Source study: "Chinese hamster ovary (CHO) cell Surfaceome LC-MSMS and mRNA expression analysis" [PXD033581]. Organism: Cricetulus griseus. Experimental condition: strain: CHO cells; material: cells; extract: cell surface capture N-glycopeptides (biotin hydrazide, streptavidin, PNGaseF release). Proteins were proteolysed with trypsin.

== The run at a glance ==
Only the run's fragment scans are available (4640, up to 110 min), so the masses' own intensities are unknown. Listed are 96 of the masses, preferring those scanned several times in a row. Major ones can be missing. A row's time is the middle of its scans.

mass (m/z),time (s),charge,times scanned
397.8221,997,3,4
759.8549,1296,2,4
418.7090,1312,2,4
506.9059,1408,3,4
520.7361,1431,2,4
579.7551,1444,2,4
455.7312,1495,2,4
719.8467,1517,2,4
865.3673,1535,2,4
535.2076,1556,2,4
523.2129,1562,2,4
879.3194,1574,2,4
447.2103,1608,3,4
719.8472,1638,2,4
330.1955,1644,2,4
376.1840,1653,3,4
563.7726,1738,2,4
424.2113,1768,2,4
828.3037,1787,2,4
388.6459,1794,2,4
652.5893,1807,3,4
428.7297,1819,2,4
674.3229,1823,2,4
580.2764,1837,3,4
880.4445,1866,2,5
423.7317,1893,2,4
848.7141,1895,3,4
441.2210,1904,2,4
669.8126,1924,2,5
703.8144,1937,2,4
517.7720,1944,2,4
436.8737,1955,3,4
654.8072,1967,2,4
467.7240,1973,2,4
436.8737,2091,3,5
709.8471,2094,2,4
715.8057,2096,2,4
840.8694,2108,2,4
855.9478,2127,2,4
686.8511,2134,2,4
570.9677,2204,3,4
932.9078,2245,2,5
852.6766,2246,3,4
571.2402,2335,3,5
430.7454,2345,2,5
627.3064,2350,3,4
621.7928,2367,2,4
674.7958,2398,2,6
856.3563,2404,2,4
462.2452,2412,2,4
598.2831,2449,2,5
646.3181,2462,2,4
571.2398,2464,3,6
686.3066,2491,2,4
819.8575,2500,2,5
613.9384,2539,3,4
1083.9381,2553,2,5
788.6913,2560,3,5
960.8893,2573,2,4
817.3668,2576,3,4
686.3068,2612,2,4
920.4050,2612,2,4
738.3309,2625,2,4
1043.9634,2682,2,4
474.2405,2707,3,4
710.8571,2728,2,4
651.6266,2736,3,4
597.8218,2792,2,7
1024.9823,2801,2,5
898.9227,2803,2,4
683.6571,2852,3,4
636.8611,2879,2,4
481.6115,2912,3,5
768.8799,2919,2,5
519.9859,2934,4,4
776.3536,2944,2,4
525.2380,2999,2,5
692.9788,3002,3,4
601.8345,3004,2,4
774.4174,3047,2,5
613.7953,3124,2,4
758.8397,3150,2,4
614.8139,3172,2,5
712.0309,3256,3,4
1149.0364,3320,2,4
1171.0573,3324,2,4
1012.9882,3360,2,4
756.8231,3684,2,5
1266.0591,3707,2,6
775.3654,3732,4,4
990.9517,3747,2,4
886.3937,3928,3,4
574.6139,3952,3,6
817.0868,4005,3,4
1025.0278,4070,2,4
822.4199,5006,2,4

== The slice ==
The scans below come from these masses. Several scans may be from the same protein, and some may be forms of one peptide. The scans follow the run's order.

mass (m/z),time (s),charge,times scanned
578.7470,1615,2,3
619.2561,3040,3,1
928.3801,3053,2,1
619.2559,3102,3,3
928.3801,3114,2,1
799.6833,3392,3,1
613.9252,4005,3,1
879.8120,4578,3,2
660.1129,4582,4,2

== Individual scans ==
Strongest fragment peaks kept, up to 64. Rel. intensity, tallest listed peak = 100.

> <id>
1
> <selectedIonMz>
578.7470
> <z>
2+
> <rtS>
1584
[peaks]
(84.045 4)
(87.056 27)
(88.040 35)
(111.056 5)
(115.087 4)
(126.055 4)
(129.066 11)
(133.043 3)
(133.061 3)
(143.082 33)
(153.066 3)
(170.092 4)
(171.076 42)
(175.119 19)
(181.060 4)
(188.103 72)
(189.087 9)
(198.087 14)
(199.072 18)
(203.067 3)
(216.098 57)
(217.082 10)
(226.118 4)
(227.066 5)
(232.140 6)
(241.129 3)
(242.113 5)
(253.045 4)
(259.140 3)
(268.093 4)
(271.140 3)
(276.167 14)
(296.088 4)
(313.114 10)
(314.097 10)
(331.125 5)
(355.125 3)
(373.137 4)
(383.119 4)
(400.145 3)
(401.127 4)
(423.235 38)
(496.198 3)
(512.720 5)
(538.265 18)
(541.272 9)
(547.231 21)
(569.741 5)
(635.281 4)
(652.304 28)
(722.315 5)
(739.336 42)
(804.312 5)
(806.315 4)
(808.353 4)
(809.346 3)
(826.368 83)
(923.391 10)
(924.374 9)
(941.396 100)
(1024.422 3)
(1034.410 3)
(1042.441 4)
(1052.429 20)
Candidate: NTN(deam)SSNN(deam)FTR
Posterior probability: 99%
Fragment matches: {"a1": 87.06, "y1": 175.12, "a2": 188.10, "internal TN(deam)-CO": 189.09, "b2-H2O": 198.09, "b2-NH3": 199.07, "internal N(deam)S": 203.07, "b2": 216.10, "internal TN(deam)": 217.08, "y2-NH3": 259.14, "y2": 276.17, "b3-H2O": 313.11, "b3-NH3": 314.10, "b3": 331.13, "b4-H2O": 400.15, "b4-NH3": 401.13, "y3": 423.24, "y9-H2O²⁺": 512.72, "y4": 538.27, "p-H2O²⁺": 569.74, "y5-NH3": 635.28, "y5": 652.30, "y6-NH3": 722.32, "y6": 739.34, "y7-H2O": 808.35, "y7-NH3": 809.35, "y7": 826.37, "y8-H2O": 923.39, "y8-NH3": 924.37, "y8": 941.40, "y9": 1042.44}

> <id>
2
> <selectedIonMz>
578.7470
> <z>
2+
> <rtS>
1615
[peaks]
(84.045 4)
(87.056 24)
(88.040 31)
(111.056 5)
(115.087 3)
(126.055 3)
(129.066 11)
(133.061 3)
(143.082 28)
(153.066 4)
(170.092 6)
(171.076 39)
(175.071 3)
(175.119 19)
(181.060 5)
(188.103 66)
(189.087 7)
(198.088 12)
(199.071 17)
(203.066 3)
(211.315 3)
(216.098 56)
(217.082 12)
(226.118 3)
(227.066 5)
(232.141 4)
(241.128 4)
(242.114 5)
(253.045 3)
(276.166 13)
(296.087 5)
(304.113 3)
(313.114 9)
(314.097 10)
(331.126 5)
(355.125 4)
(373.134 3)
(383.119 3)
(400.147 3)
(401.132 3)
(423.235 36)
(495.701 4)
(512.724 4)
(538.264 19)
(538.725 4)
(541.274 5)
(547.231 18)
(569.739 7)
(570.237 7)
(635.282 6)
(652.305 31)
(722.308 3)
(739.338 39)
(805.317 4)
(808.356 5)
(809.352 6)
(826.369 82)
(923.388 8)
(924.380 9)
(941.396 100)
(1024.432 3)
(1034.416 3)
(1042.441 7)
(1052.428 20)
The same precursor as scan 1. Shared peaks include scan 1's y2, y3, y4, y5, y6, y7, y8 and y9.
Candidate: NTN(deam)SSNN(deam)FTR
Posterior probability: 99%
Fragment matches: {"a1": 87.06, "internal SS": 175.07, "y1": 175.12, "a2": 188.10, "internal TN(deam)-CO": 189.09, "b2-H2O": 198.09, "b2-NH3": 199.07, "internal N(deam)S": 203.07, "b2": 216.10, "internal TN(deam)": 217.08, "y2": 276.17, "internal TN(deam)S": 304.11, "b3-H2O": 313.11, "b3-NH3": 314.10, "b3": 331.13, "b4-H2O": 400.15, "b4-NH3": 401.13, "y3": 423.24, "y9-H2O²⁺": 512.72, "y4": 538.26, "p-H2O²⁺": 569.74, "p-NH3²⁺": 570.24, "y5-NH3": 635.28, "y5": 652.31, "y6-NH3": 722.31, "y6": 739.34, "y7-H2O": 808.36, "y7": 826.37, "y8-H2O": 923.39, "y8": 941.40, "y9-H2O": 1024.43, "y9": 1042.44}

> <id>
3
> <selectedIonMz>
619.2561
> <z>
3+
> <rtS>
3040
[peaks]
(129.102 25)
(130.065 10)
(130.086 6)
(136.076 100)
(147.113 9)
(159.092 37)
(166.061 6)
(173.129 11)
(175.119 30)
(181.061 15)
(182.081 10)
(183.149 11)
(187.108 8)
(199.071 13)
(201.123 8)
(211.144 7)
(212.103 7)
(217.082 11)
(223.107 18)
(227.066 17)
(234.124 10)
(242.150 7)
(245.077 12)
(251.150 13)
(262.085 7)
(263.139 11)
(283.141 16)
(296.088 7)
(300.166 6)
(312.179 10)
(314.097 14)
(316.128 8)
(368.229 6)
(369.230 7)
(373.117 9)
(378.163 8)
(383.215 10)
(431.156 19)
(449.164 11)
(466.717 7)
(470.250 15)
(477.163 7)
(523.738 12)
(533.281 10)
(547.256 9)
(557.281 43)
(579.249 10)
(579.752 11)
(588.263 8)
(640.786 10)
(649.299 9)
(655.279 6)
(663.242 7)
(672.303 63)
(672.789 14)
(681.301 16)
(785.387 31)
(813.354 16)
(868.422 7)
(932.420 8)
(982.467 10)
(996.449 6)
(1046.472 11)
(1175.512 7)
Candidate: EDSYWENM(ox)LN(deam)SSAHR
Posterior probability: 99%
Fragment matches: {"imm(Y)": 136.08, "imm(W)": 159.09, "y1": 175.12, "a2": 217.08, "b2-H2O": 227.07, "b2": 245.08, "internal NM(ox)": 262.09, "y2": 312.18, "b3-H2O": 314.10, "internal WE": 316.13, "y3": 383.22, "y8²⁺": 466.72, "y4": 470.25, "b4-H2O": 477.16, "y9²⁺": 523.74, "y5": 557.28, "y10-H2O²⁺": 579.25, "y10-NH3²⁺": 579.75, "y10²⁺": 588.26, "y11-CH4SO²⁺": 649.30, "y6-NH3": 655.28, "b5-H2O": 663.24, "y6": 672.30, "y11-NH3²⁺": 672.79, "y11²⁺": 681.30, "y7": 785.39, "y8": 932.42, "y9-CH4SO": 982.47, "y9": 1046.47, "y10": 1175.51}

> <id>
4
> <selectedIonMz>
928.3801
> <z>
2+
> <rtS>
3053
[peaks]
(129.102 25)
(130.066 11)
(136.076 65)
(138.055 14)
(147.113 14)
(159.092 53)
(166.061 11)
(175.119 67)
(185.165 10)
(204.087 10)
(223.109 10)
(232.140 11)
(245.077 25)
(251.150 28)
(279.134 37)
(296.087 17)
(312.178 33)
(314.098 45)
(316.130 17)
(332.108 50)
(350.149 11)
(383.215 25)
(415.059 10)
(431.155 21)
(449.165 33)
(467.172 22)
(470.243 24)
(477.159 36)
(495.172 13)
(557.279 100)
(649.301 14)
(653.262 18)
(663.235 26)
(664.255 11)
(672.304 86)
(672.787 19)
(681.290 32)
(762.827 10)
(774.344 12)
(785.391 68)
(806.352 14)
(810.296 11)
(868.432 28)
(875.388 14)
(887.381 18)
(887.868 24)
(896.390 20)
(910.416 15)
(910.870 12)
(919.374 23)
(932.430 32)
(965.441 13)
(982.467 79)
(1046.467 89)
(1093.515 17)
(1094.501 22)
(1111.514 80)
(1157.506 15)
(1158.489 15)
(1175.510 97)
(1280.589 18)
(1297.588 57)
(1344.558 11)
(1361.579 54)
The same neutral mass as scan 3, at another charge and at about the same time. The peaks in common include scan 3's y4, y5, y6, y7, y8, y9, y10 and y11²⁺.
Candidate: EDSYWENM(ox)LN(deam)SSAHR
Posterior probability: 99%
Fragment matches: {"imm(Y)": 136.08, "imm(W)": 159.09, "y1": 175.12, "b2": 245.08, "y2": 312.18, "b3-H2O": 314.10, "internal WE": 316.13, "b3": 332.11, "internal YW": 350.15, "y3": 383.22, "y4": 470.24, "b4-H2O": 477.16, "b4": 495.17, "y5": 557.28, "y11-CH4SO²⁺": 649.30, "b5-H2O": 663.24, "y6": 672.30, "y11-NH3²⁺": 672.79, "y11²⁺": 681.29, "y12²⁺": 762.83, "y13-CH4SO²⁺": 774.34, "y7": 785.39, "y13²⁺": 806.35, "b6": 810.30, "y8-CH4SO": 868.43, "p-H2O²⁺": 919.37, "y8": 932.43, "y9-CH4SO": 982.47, "y9": 1046.47, "y10-CH4SO": 1111.51, "y10-H2O": 1157.51, "y10-NH3": 1158.49, "y10": 1175.51, "y11-CH4SO": 1297.59, "y11-NH3": 1344.56, "y11": 1361.58}

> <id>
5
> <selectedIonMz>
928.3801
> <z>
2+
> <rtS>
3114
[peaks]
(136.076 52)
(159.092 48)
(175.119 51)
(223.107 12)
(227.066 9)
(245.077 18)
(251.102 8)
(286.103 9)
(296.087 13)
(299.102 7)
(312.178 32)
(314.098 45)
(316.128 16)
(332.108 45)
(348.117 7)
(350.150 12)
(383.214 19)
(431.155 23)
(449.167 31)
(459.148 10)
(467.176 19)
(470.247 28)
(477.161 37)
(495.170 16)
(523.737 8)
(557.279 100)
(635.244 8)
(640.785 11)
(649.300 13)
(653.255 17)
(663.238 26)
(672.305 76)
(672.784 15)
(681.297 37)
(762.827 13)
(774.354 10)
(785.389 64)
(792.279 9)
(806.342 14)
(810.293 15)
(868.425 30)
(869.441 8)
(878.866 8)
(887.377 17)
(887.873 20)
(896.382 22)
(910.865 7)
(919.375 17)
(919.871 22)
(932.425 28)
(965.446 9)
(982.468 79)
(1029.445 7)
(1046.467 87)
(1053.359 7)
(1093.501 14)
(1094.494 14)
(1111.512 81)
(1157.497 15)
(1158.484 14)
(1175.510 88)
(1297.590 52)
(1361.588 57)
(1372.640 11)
The same precursor as scan 4. The peaks in common include that scan's y7, y8, y9, y10, y11, y11²⁺, y12²⁺ and y13²⁺.
Candidate: EDSYWENM(ox)LN(deam)SSAHR
Posterior probability: 99%
Fragment matches: {"imm(Y)": 136.08, "imm(W)": 159.09, "y1": 175.12, "internal SY-CO": 223.11, "b2-H2O": 227.07, "b2": 245.08, "internal SY": 251.10, "y2": 312.18, "b3-H2O": 314.10, "internal WE": 316.13, "b3": 332.11, "internal YW": 350.15, "y3": 383.21, "a4": 467.18, "y4": 470.25, "b4-H2O": 477.16, "b4": 495.17, "y9²⁺": 523.74, "y5": 557.28, "y11-CH4SO²⁺": 649.30, "b5-H2O": 663.24, "y6": 672.31, "y11-NH3²⁺": 672.78, "y11²⁺": 681.30, "y12²⁺": 762.83, "y7": 785.39, "b6-H2O": 792.28, "y13²⁺": 806.34, "b6": 810.29, "y8-CH4SO": 868.43, "p-CH4SO²⁺": 896.38, "p-H2O²⁺": 919.38, "p-NH3²⁺": 919.87, "y8": 932.43, "y9-CH4SO": 982.47, "y9-NH3": 1029.45, "y9": 1046.47, "b8-H2O": 1053.36, "y10-CH4SO": 1111.51, "y10-H2O": 1157.50, "y10-NH3": 1158.48, "y10": 1175.51, "y11-CH4SO": 1297.59, "y11": 1361.59}

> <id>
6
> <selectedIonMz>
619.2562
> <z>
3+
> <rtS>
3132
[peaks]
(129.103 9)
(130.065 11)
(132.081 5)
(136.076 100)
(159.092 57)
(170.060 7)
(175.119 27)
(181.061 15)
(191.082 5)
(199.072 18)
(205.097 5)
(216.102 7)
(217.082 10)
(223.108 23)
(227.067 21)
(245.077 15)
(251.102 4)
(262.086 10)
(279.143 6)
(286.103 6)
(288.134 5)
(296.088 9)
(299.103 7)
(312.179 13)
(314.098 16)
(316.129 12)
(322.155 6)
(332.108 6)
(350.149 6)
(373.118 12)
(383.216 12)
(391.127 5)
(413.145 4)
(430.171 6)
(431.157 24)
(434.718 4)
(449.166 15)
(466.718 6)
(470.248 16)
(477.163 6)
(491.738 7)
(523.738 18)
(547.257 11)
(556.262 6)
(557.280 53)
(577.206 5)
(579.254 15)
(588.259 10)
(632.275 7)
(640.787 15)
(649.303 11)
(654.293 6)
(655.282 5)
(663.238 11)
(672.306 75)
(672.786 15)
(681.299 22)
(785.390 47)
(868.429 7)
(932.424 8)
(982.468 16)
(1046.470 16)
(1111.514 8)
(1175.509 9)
The same precursor as scan 3, but 2 min later. Recurring here: that scan's y7, y8, y8²⁺, y9, y9²⁺, y10, y10²⁺ and y11²⁺.
Candidate: EDSYWENM(ox)LN(deam)SSAHR
Posterior probability: 99%
Fragment matches: {"imm(Y)": 136.08, "imm(W)": 159.09, "y1": 175.12, "a2": 217.08, "internal SY-CO": 223.11, "b2-H2O": 227.07, "b2": 245.08, "internal SY": 251.10, "internal NM(ox)": 262.09, "y5²⁺": 279.14, "internal WE-CO": 288.13, "y2": 312.18, "b3-H2O": 314.10, "internal WE": 316.13, "internal YW-CO": 322.16, "b3": 332.11, "internal YW": 350.15, "internal ENM(ox)-H2O": 373.12, "y3": 383.22, "internal ENM(ox)": 391.13, "internal WEN": 430.17, "y8-CH4SO²⁺": 434.72, "y8²⁺": 466.72, "y4": 470.25, "b4-H2O": 477.16, "y9-CH4SO²⁺": 491.74, "y9²⁺": 523.74, "y10-CH4SO²⁺": 556.26, "y5": 557.28, "internal WENM(ox)": 577.21, "y10-H2O²⁺": 579.25, "y10²⁺": 588.26, "y11-CH4SO²⁺": 649.30, "y6-H2O": 654.29, "y6-NH3": 655.28, "b5-H2O": 663.24, "y6": 672.31, "y11-NH3²⁺": 672.79, "y11²⁺": 681.30, "y7": 785.39, "y8-CH4SO": 868.43, "y8": 932.42, "y9-CH4SO": 982.47, "y9": 1046.47, "y10-CH4SO": 1111.51, "y10": 1175.51}

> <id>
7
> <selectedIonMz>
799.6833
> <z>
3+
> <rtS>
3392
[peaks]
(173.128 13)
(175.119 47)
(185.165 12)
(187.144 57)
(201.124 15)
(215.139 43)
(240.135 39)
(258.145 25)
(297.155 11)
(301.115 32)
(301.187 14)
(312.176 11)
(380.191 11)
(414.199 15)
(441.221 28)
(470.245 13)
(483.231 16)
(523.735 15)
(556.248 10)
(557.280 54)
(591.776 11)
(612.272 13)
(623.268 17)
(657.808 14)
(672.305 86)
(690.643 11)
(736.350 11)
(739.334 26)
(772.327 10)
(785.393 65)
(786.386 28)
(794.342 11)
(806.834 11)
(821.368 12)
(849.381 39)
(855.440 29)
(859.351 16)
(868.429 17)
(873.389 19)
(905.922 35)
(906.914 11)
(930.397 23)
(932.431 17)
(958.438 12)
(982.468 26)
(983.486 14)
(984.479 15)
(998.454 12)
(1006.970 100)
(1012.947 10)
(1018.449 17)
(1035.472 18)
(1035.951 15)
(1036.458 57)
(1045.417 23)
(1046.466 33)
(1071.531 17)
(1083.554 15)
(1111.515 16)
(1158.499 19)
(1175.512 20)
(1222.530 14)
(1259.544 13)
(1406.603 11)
Compared with scan 6, the neutral mass is about 541.28 Da heavier. Shared peaks include scan 6's y4, y5, y6, y7, y8, y9, y9²⁺ and y10. Moved by the same mass: scan 6's b3 to 873.39 (b8 here).
Candidate: DGQLKEDSYWENM(ox)LN(deam)SSAHR
Posterior probability: 99%
Fragment matches: {"y1": 175.12, "b3": 301.12, "y2": 312.18, "b4": 414.20, "y4": 470.25, "y9²⁺": 523.74, "y5": 557.28, "y6": 672.31, "y7": 785.39, "b13²⁺": 806.83, "y8-CH4SO": 868.43, "b8": 873.39, "y8": 932.43, "y9-CH4SO": 982.47, "b9-H2O": 1018.45, "b9": 1036.46, "y9": 1046.47, "y10-CH4SO": 1111.52, "y10-NH3": 1158.50, "y10": 1175.51, "b10": 1222.53}

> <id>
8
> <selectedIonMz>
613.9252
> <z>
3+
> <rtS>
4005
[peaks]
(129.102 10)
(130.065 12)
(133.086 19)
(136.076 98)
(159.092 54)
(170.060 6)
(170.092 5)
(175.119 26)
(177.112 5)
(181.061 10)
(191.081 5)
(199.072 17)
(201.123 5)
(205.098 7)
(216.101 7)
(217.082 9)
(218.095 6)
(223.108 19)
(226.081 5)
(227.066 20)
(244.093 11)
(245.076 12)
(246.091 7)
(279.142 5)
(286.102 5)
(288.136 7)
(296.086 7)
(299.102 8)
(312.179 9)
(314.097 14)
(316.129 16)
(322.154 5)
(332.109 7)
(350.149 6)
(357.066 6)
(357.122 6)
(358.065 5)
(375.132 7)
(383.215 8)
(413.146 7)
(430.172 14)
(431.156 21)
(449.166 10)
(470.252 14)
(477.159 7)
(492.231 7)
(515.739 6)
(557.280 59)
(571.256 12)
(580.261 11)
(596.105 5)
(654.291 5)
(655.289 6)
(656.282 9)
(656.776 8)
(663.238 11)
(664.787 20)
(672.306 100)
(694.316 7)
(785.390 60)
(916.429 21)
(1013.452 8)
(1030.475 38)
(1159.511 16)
Relative to scan 4, this peptide measures about 15.99 Da lighter. Recurring here: that scan's b3, y1, y2, y3, y4, y5, y6 and y7. Shifted by that mass: that scan's y8 to 916.43, y9 to 1030.48, y10 to 1159.51.
Candidate: EDSYWENMLN(deam)SSAHR
Posterior probability: 99%
Fragment matches: {"imm(Y)": 136.08, "imm(W)": 159.09, "y1": 175.12, "a2": 217.08, "internal NM-CO": 218.10, "internal EN-H2O": 226.08, "b2-H2O": 227.07, "internal EN": 244.09, "b2": 245.08, "internal NM": 246.09, "y5²⁺": 279.14, "internal WE-CO": 288.14, "y2": 312.18, "b3-H2O": 314.10, "internal WE": 316.13, "internal YW-CO": 322.15, "b3": 332.11, "internal YW": 350.15, "internal ENM-H2O": 357.12, "internal ENM": 375.13, "y3": 383.22, "internal WEN": 430.17, "y4": 470.25, "b4-H2O": 477.16, "y9²⁺": 515.74, "y5": 557.28, "y10-H2O²⁺": 571.26, "y10²⁺": 580.26, "y6-H2O": 654.29, "b5-H2O": 663.24, "y11-NH3²⁺": 664.79, "y6": 672.31, "y7": 785.39, "y8": 916.43, "y9-NH3": 1013.45, "y9": 1030.48, "y10": 1159.51}

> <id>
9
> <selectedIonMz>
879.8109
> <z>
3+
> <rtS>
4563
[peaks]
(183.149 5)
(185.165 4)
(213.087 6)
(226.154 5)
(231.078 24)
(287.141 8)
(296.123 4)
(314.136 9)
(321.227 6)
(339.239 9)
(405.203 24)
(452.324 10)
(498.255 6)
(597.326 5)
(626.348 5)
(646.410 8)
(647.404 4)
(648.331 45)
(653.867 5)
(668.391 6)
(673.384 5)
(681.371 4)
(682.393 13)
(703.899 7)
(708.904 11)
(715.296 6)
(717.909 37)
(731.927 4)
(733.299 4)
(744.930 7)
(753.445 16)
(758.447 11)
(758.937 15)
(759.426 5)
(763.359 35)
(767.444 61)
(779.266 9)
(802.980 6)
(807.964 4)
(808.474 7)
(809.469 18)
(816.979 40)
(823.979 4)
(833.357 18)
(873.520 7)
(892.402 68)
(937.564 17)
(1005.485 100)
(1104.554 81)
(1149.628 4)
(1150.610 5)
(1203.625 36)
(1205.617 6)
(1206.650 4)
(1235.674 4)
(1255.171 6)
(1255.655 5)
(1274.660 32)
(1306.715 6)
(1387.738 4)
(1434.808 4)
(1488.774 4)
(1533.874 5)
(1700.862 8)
Candidate: KPILGHYKPDTLAVVIEN(deam)GTSIDR
Posterior probability: 99%
Fragment matches: {"internal PD": 213.09, "b2": 226.15, "internal PDT-H2O": 296.12, "internal PDT": 314.14, "b3-H2O": 321.23, "b3": 339.24, "b4": 452.32, "internal PDTLA": 498.26, "internal PDTLAV": 597.33, "b6": 646.41, "y6": 648.33, "b12-H2O²⁺": 673.38, "internal PILGHY": 681.37, "b12²⁺": 682.39, "b13-H2O²⁺": 708.90, "b13²⁺": 717.91, "b14-H2O²⁺": 758.45, "b14-NH3²⁺": 758.94, "y7": 763.36, "b14²⁺": 767.44, "b15-H2O²⁺": 807.96, "b7": 809.47, "b15²⁺": 816.98, "b16²⁺": 873.52, "y8": 892.40, "b8": 937.56, "y9": 1005.49, "y10": 1104.55, "y11": 1203.63, "y22²⁺": 1206.65, "y23²⁺": 1255.17, "y12": 1274.66, "y13": 1387.74, "b13": 1434.81, "b14": 1533.87, "y16": 1700.86}

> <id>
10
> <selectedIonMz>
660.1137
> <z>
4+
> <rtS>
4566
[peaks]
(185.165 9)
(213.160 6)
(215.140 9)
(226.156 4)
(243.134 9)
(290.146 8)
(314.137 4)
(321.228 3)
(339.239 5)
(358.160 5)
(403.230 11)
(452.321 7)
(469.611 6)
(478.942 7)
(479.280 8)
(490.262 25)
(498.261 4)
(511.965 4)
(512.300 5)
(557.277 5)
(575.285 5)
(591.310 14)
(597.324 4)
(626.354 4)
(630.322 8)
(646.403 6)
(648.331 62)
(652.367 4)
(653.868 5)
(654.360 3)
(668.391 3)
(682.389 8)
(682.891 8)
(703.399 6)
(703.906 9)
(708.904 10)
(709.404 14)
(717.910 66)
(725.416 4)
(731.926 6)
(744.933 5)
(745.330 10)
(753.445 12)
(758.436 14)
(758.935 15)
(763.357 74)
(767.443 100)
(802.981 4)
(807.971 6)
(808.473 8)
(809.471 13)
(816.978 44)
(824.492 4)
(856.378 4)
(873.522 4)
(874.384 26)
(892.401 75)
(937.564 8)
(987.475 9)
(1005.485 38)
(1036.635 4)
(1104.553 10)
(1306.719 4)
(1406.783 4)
Same neutral mass as scan 9, in a different charge state and at about the same time. The peaks in common include that scan's b14²⁺, b15²⁺, b16²⁺, y6, y7, y8, y9 and y10.
Candidate: KPILGHYKPDTLAVVIEN(deam)GTSIDR
Posterior probability: 99%
Fragment matches: {"internal VI-CO": 185.17, "internal VI": 213.16, "internal TL": 215.14, "b2": 226.16, "internal IE": 243.13, "y2": 290.15, "internal PDT": 314.14, "b3-H2O": 321.23, "b3": 339.24, "internal IEN(deam)": 358.16, "y3": 403.23, "b4": 452.32, "b13³⁺": 478.94, "b13³⁺ isotope": 479.28, "y4": 490.26, "b14³⁺": 511.97, "b14³⁺ isotope": 512.30, "y5": 591.31, "internal PDTLAV": 597.32, "y6-H2O": 630.32, "b6": 646.40, "y6": 648.33, "b12²⁺": 682.39, "b12²⁺ isotope": 682.89, "b13-H2O²⁺": 708.90, "b13-H2O²⁺ isotope": 709.40, "b13²⁺": 717.91, "b14-H2O²⁺": 758.44, "b14-NH3²⁺": 758.94, "y7": 763.36, "b14²⁺": 767.44, "b15-H2O²⁺": 807.97, "b15-H2O²⁺ isotope": 808.47, "b7": 809.47, "b15²⁺": 816.98, "b16²⁺": 873.52, "y8-H2O": 874.38, "y8": 892.40, "b8": 937.56, "y9-H2O": 987.48, "y9": 1005.49, "y10": 1104.55}

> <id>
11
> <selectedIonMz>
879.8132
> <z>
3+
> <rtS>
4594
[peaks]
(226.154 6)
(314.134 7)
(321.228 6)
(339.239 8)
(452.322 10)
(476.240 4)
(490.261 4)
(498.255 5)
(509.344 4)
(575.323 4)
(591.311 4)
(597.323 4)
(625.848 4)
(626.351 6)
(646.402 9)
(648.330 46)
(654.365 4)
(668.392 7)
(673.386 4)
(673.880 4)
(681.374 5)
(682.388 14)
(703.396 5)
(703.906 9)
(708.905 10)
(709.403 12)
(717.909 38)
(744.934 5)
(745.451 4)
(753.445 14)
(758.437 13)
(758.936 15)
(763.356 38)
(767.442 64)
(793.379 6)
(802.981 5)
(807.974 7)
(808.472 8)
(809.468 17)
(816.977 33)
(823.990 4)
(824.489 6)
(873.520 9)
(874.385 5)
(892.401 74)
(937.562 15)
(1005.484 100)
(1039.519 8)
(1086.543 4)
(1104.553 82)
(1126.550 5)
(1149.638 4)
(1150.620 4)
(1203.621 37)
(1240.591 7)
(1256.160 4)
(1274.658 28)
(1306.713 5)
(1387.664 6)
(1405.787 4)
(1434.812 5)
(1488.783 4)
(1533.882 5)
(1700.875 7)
Same precursor as scan 9. Recurring here: scan 9's y6, y7, y8, y9, y10, y11, y12 and y16.
Candidate: KPILGHYKPDTLAVVIEN(deam)GTSIDR
Posterior probability: 99%
Fragment matches: {"b2": 226.15, "internal PDT": 314.13, "b3-H2O": 321.23, "b3": 339.24, "b4": 452.32, "y4": 490.26, "internal PDTLA": 498.26, "b5": 509.34, "b10²⁺": 575.32, "y5": 591.31, "internal PDTLAV": 597.32, "b11²⁺": 625.85, "b11²⁺ isotope": 626.35, "b6": 646.40, "y6": 648.33, "b12-H2O²⁺": 673.39, "b12-NH3²⁺": 673.88, "internal PILGHY": 681.37, "b12²⁺": 682.39, "b13-H2O²⁺": 708.91, "b13-H2O²⁺ isotope": 709.40, "b13²⁺": 717.91, "b14-H2O²⁺": 758.44, "b14-NH3²⁺": 758.94, "y7": 763.36, "b14²⁺": 767.44, "b15-H2O²⁺": 807.97, "b15-H2O²⁺ isotope": 808.47, "b7": 809.47, "b15²⁺": 816.98, "b16²⁺": 873.52, "y8-H2O": 874.39, "y8": 892.40, "b8": 937.56, "y9": 1005.48, "y10-H2O": 1086.54, "y10": 1104.55, "b10": 1149.64, "y11": 1203.62, "y12": 1274.66, "b13": 1434.81, "y14": 1488.78, "b14": 1533.88, "y16": 1700.88}

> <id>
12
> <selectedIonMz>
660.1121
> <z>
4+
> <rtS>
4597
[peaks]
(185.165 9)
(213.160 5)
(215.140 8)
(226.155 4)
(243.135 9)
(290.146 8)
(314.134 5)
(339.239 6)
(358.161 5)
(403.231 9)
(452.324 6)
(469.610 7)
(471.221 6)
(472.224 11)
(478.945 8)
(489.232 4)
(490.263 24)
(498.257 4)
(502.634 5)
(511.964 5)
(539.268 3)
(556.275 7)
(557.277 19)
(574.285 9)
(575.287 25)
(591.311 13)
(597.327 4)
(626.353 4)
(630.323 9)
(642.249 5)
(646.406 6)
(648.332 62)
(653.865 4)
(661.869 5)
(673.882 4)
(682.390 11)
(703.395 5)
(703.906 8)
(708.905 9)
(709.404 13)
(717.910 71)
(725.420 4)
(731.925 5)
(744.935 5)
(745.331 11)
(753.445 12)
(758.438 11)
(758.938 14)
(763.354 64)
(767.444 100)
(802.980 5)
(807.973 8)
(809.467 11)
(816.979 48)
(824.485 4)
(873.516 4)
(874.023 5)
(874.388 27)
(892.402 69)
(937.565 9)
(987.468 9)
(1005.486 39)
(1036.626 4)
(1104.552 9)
The same neutral mass as scan 11, at another charge and at about the same time. Recurring here: that scan's b16²⁺, y4, y5, y6, y7, y8, y9 and y10.
Candidate: KPILGHYKPDTLAVVIEN(deam)GTSIDR
Posterior probability: 99%
Fragment matches: {"internal VI-CO": 185.17, "internal VI": 213.16, "internal TL": 215.14, "b2": 226.16, "internal IE": 243.14, "y2": 290.15, "internal PDT": 314.13, "b3": 339.24, "internal IEN(deam)": 358.16, "y3": 403.23, "b4": 452.32, "b13³⁺": 478.95, "y4": 490.26, "internal PDTLA": 498.26, "b14³⁺": 511.96, "y5-NH3": 574.29, "y5": 591.31, "internal PDTLAV": 597.33, "y6-H2O": 630.32, "b6": 646.41, "y6": 648.33, "b12-NH3²⁺": 673.88, "b12²⁺": 682.39, "b13-H2O²⁺": 708.91, "b13-H2O²⁺ isotope": 709.40, "b13²⁺": 717.91, "b14-H2O²⁺": 758.44, "b14-NH3²⁺": 758.94, "y7": 763.35, "b14²⁺": 767.44, "b15-H2O²⁺": 807.97, "b7": 809.47, "b15²⁺": 816.98, "b16²⁺": 873.52, "b16²⁺ isotope": 874.02, "y8-H2O": 874.39, "y8": 892.40, "b8": 937.57, "y9-H2O": 987.47, "y9": 1005.49, "y10": 1104.55}

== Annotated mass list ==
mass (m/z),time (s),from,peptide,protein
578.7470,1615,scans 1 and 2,NTN(deam)SSNN(deam)FTR,Fam234a
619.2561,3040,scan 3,EDSYWENM(ox)LN(deam)SSAHR,Fam234a
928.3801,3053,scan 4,EDSYWENM(ox)LN(deam)SSAHR,Fam234a
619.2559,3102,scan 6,EDSYWENM(ox)LN(deam)SSAHR,Fam234a
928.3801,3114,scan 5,EDSYWENM(ox)LN(deam)SSAHR,Fam234a
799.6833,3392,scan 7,DGQLKEDSYWENM(ox)LN(deam)SSAHR,Fam234a
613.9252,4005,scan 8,EDSYWENMLN(deam)SSAHR,Fam234a
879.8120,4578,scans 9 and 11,KPILGHYKPDTLAVVIEN(deam)GTSIDR,Fam234a
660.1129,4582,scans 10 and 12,KPILGHYKPDTLAVVIEN(deam)GTSIDR,Fam234a

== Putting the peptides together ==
- Scans 1, 2, 3, 4, 5, 6, 7, 8, 9, 10, 11 and 12: 4 peptides of Protein FAM234A (Fam234a, G3HBS0). These scans cover residues 114-123, 300-319 and 372-395 of its 552 residues.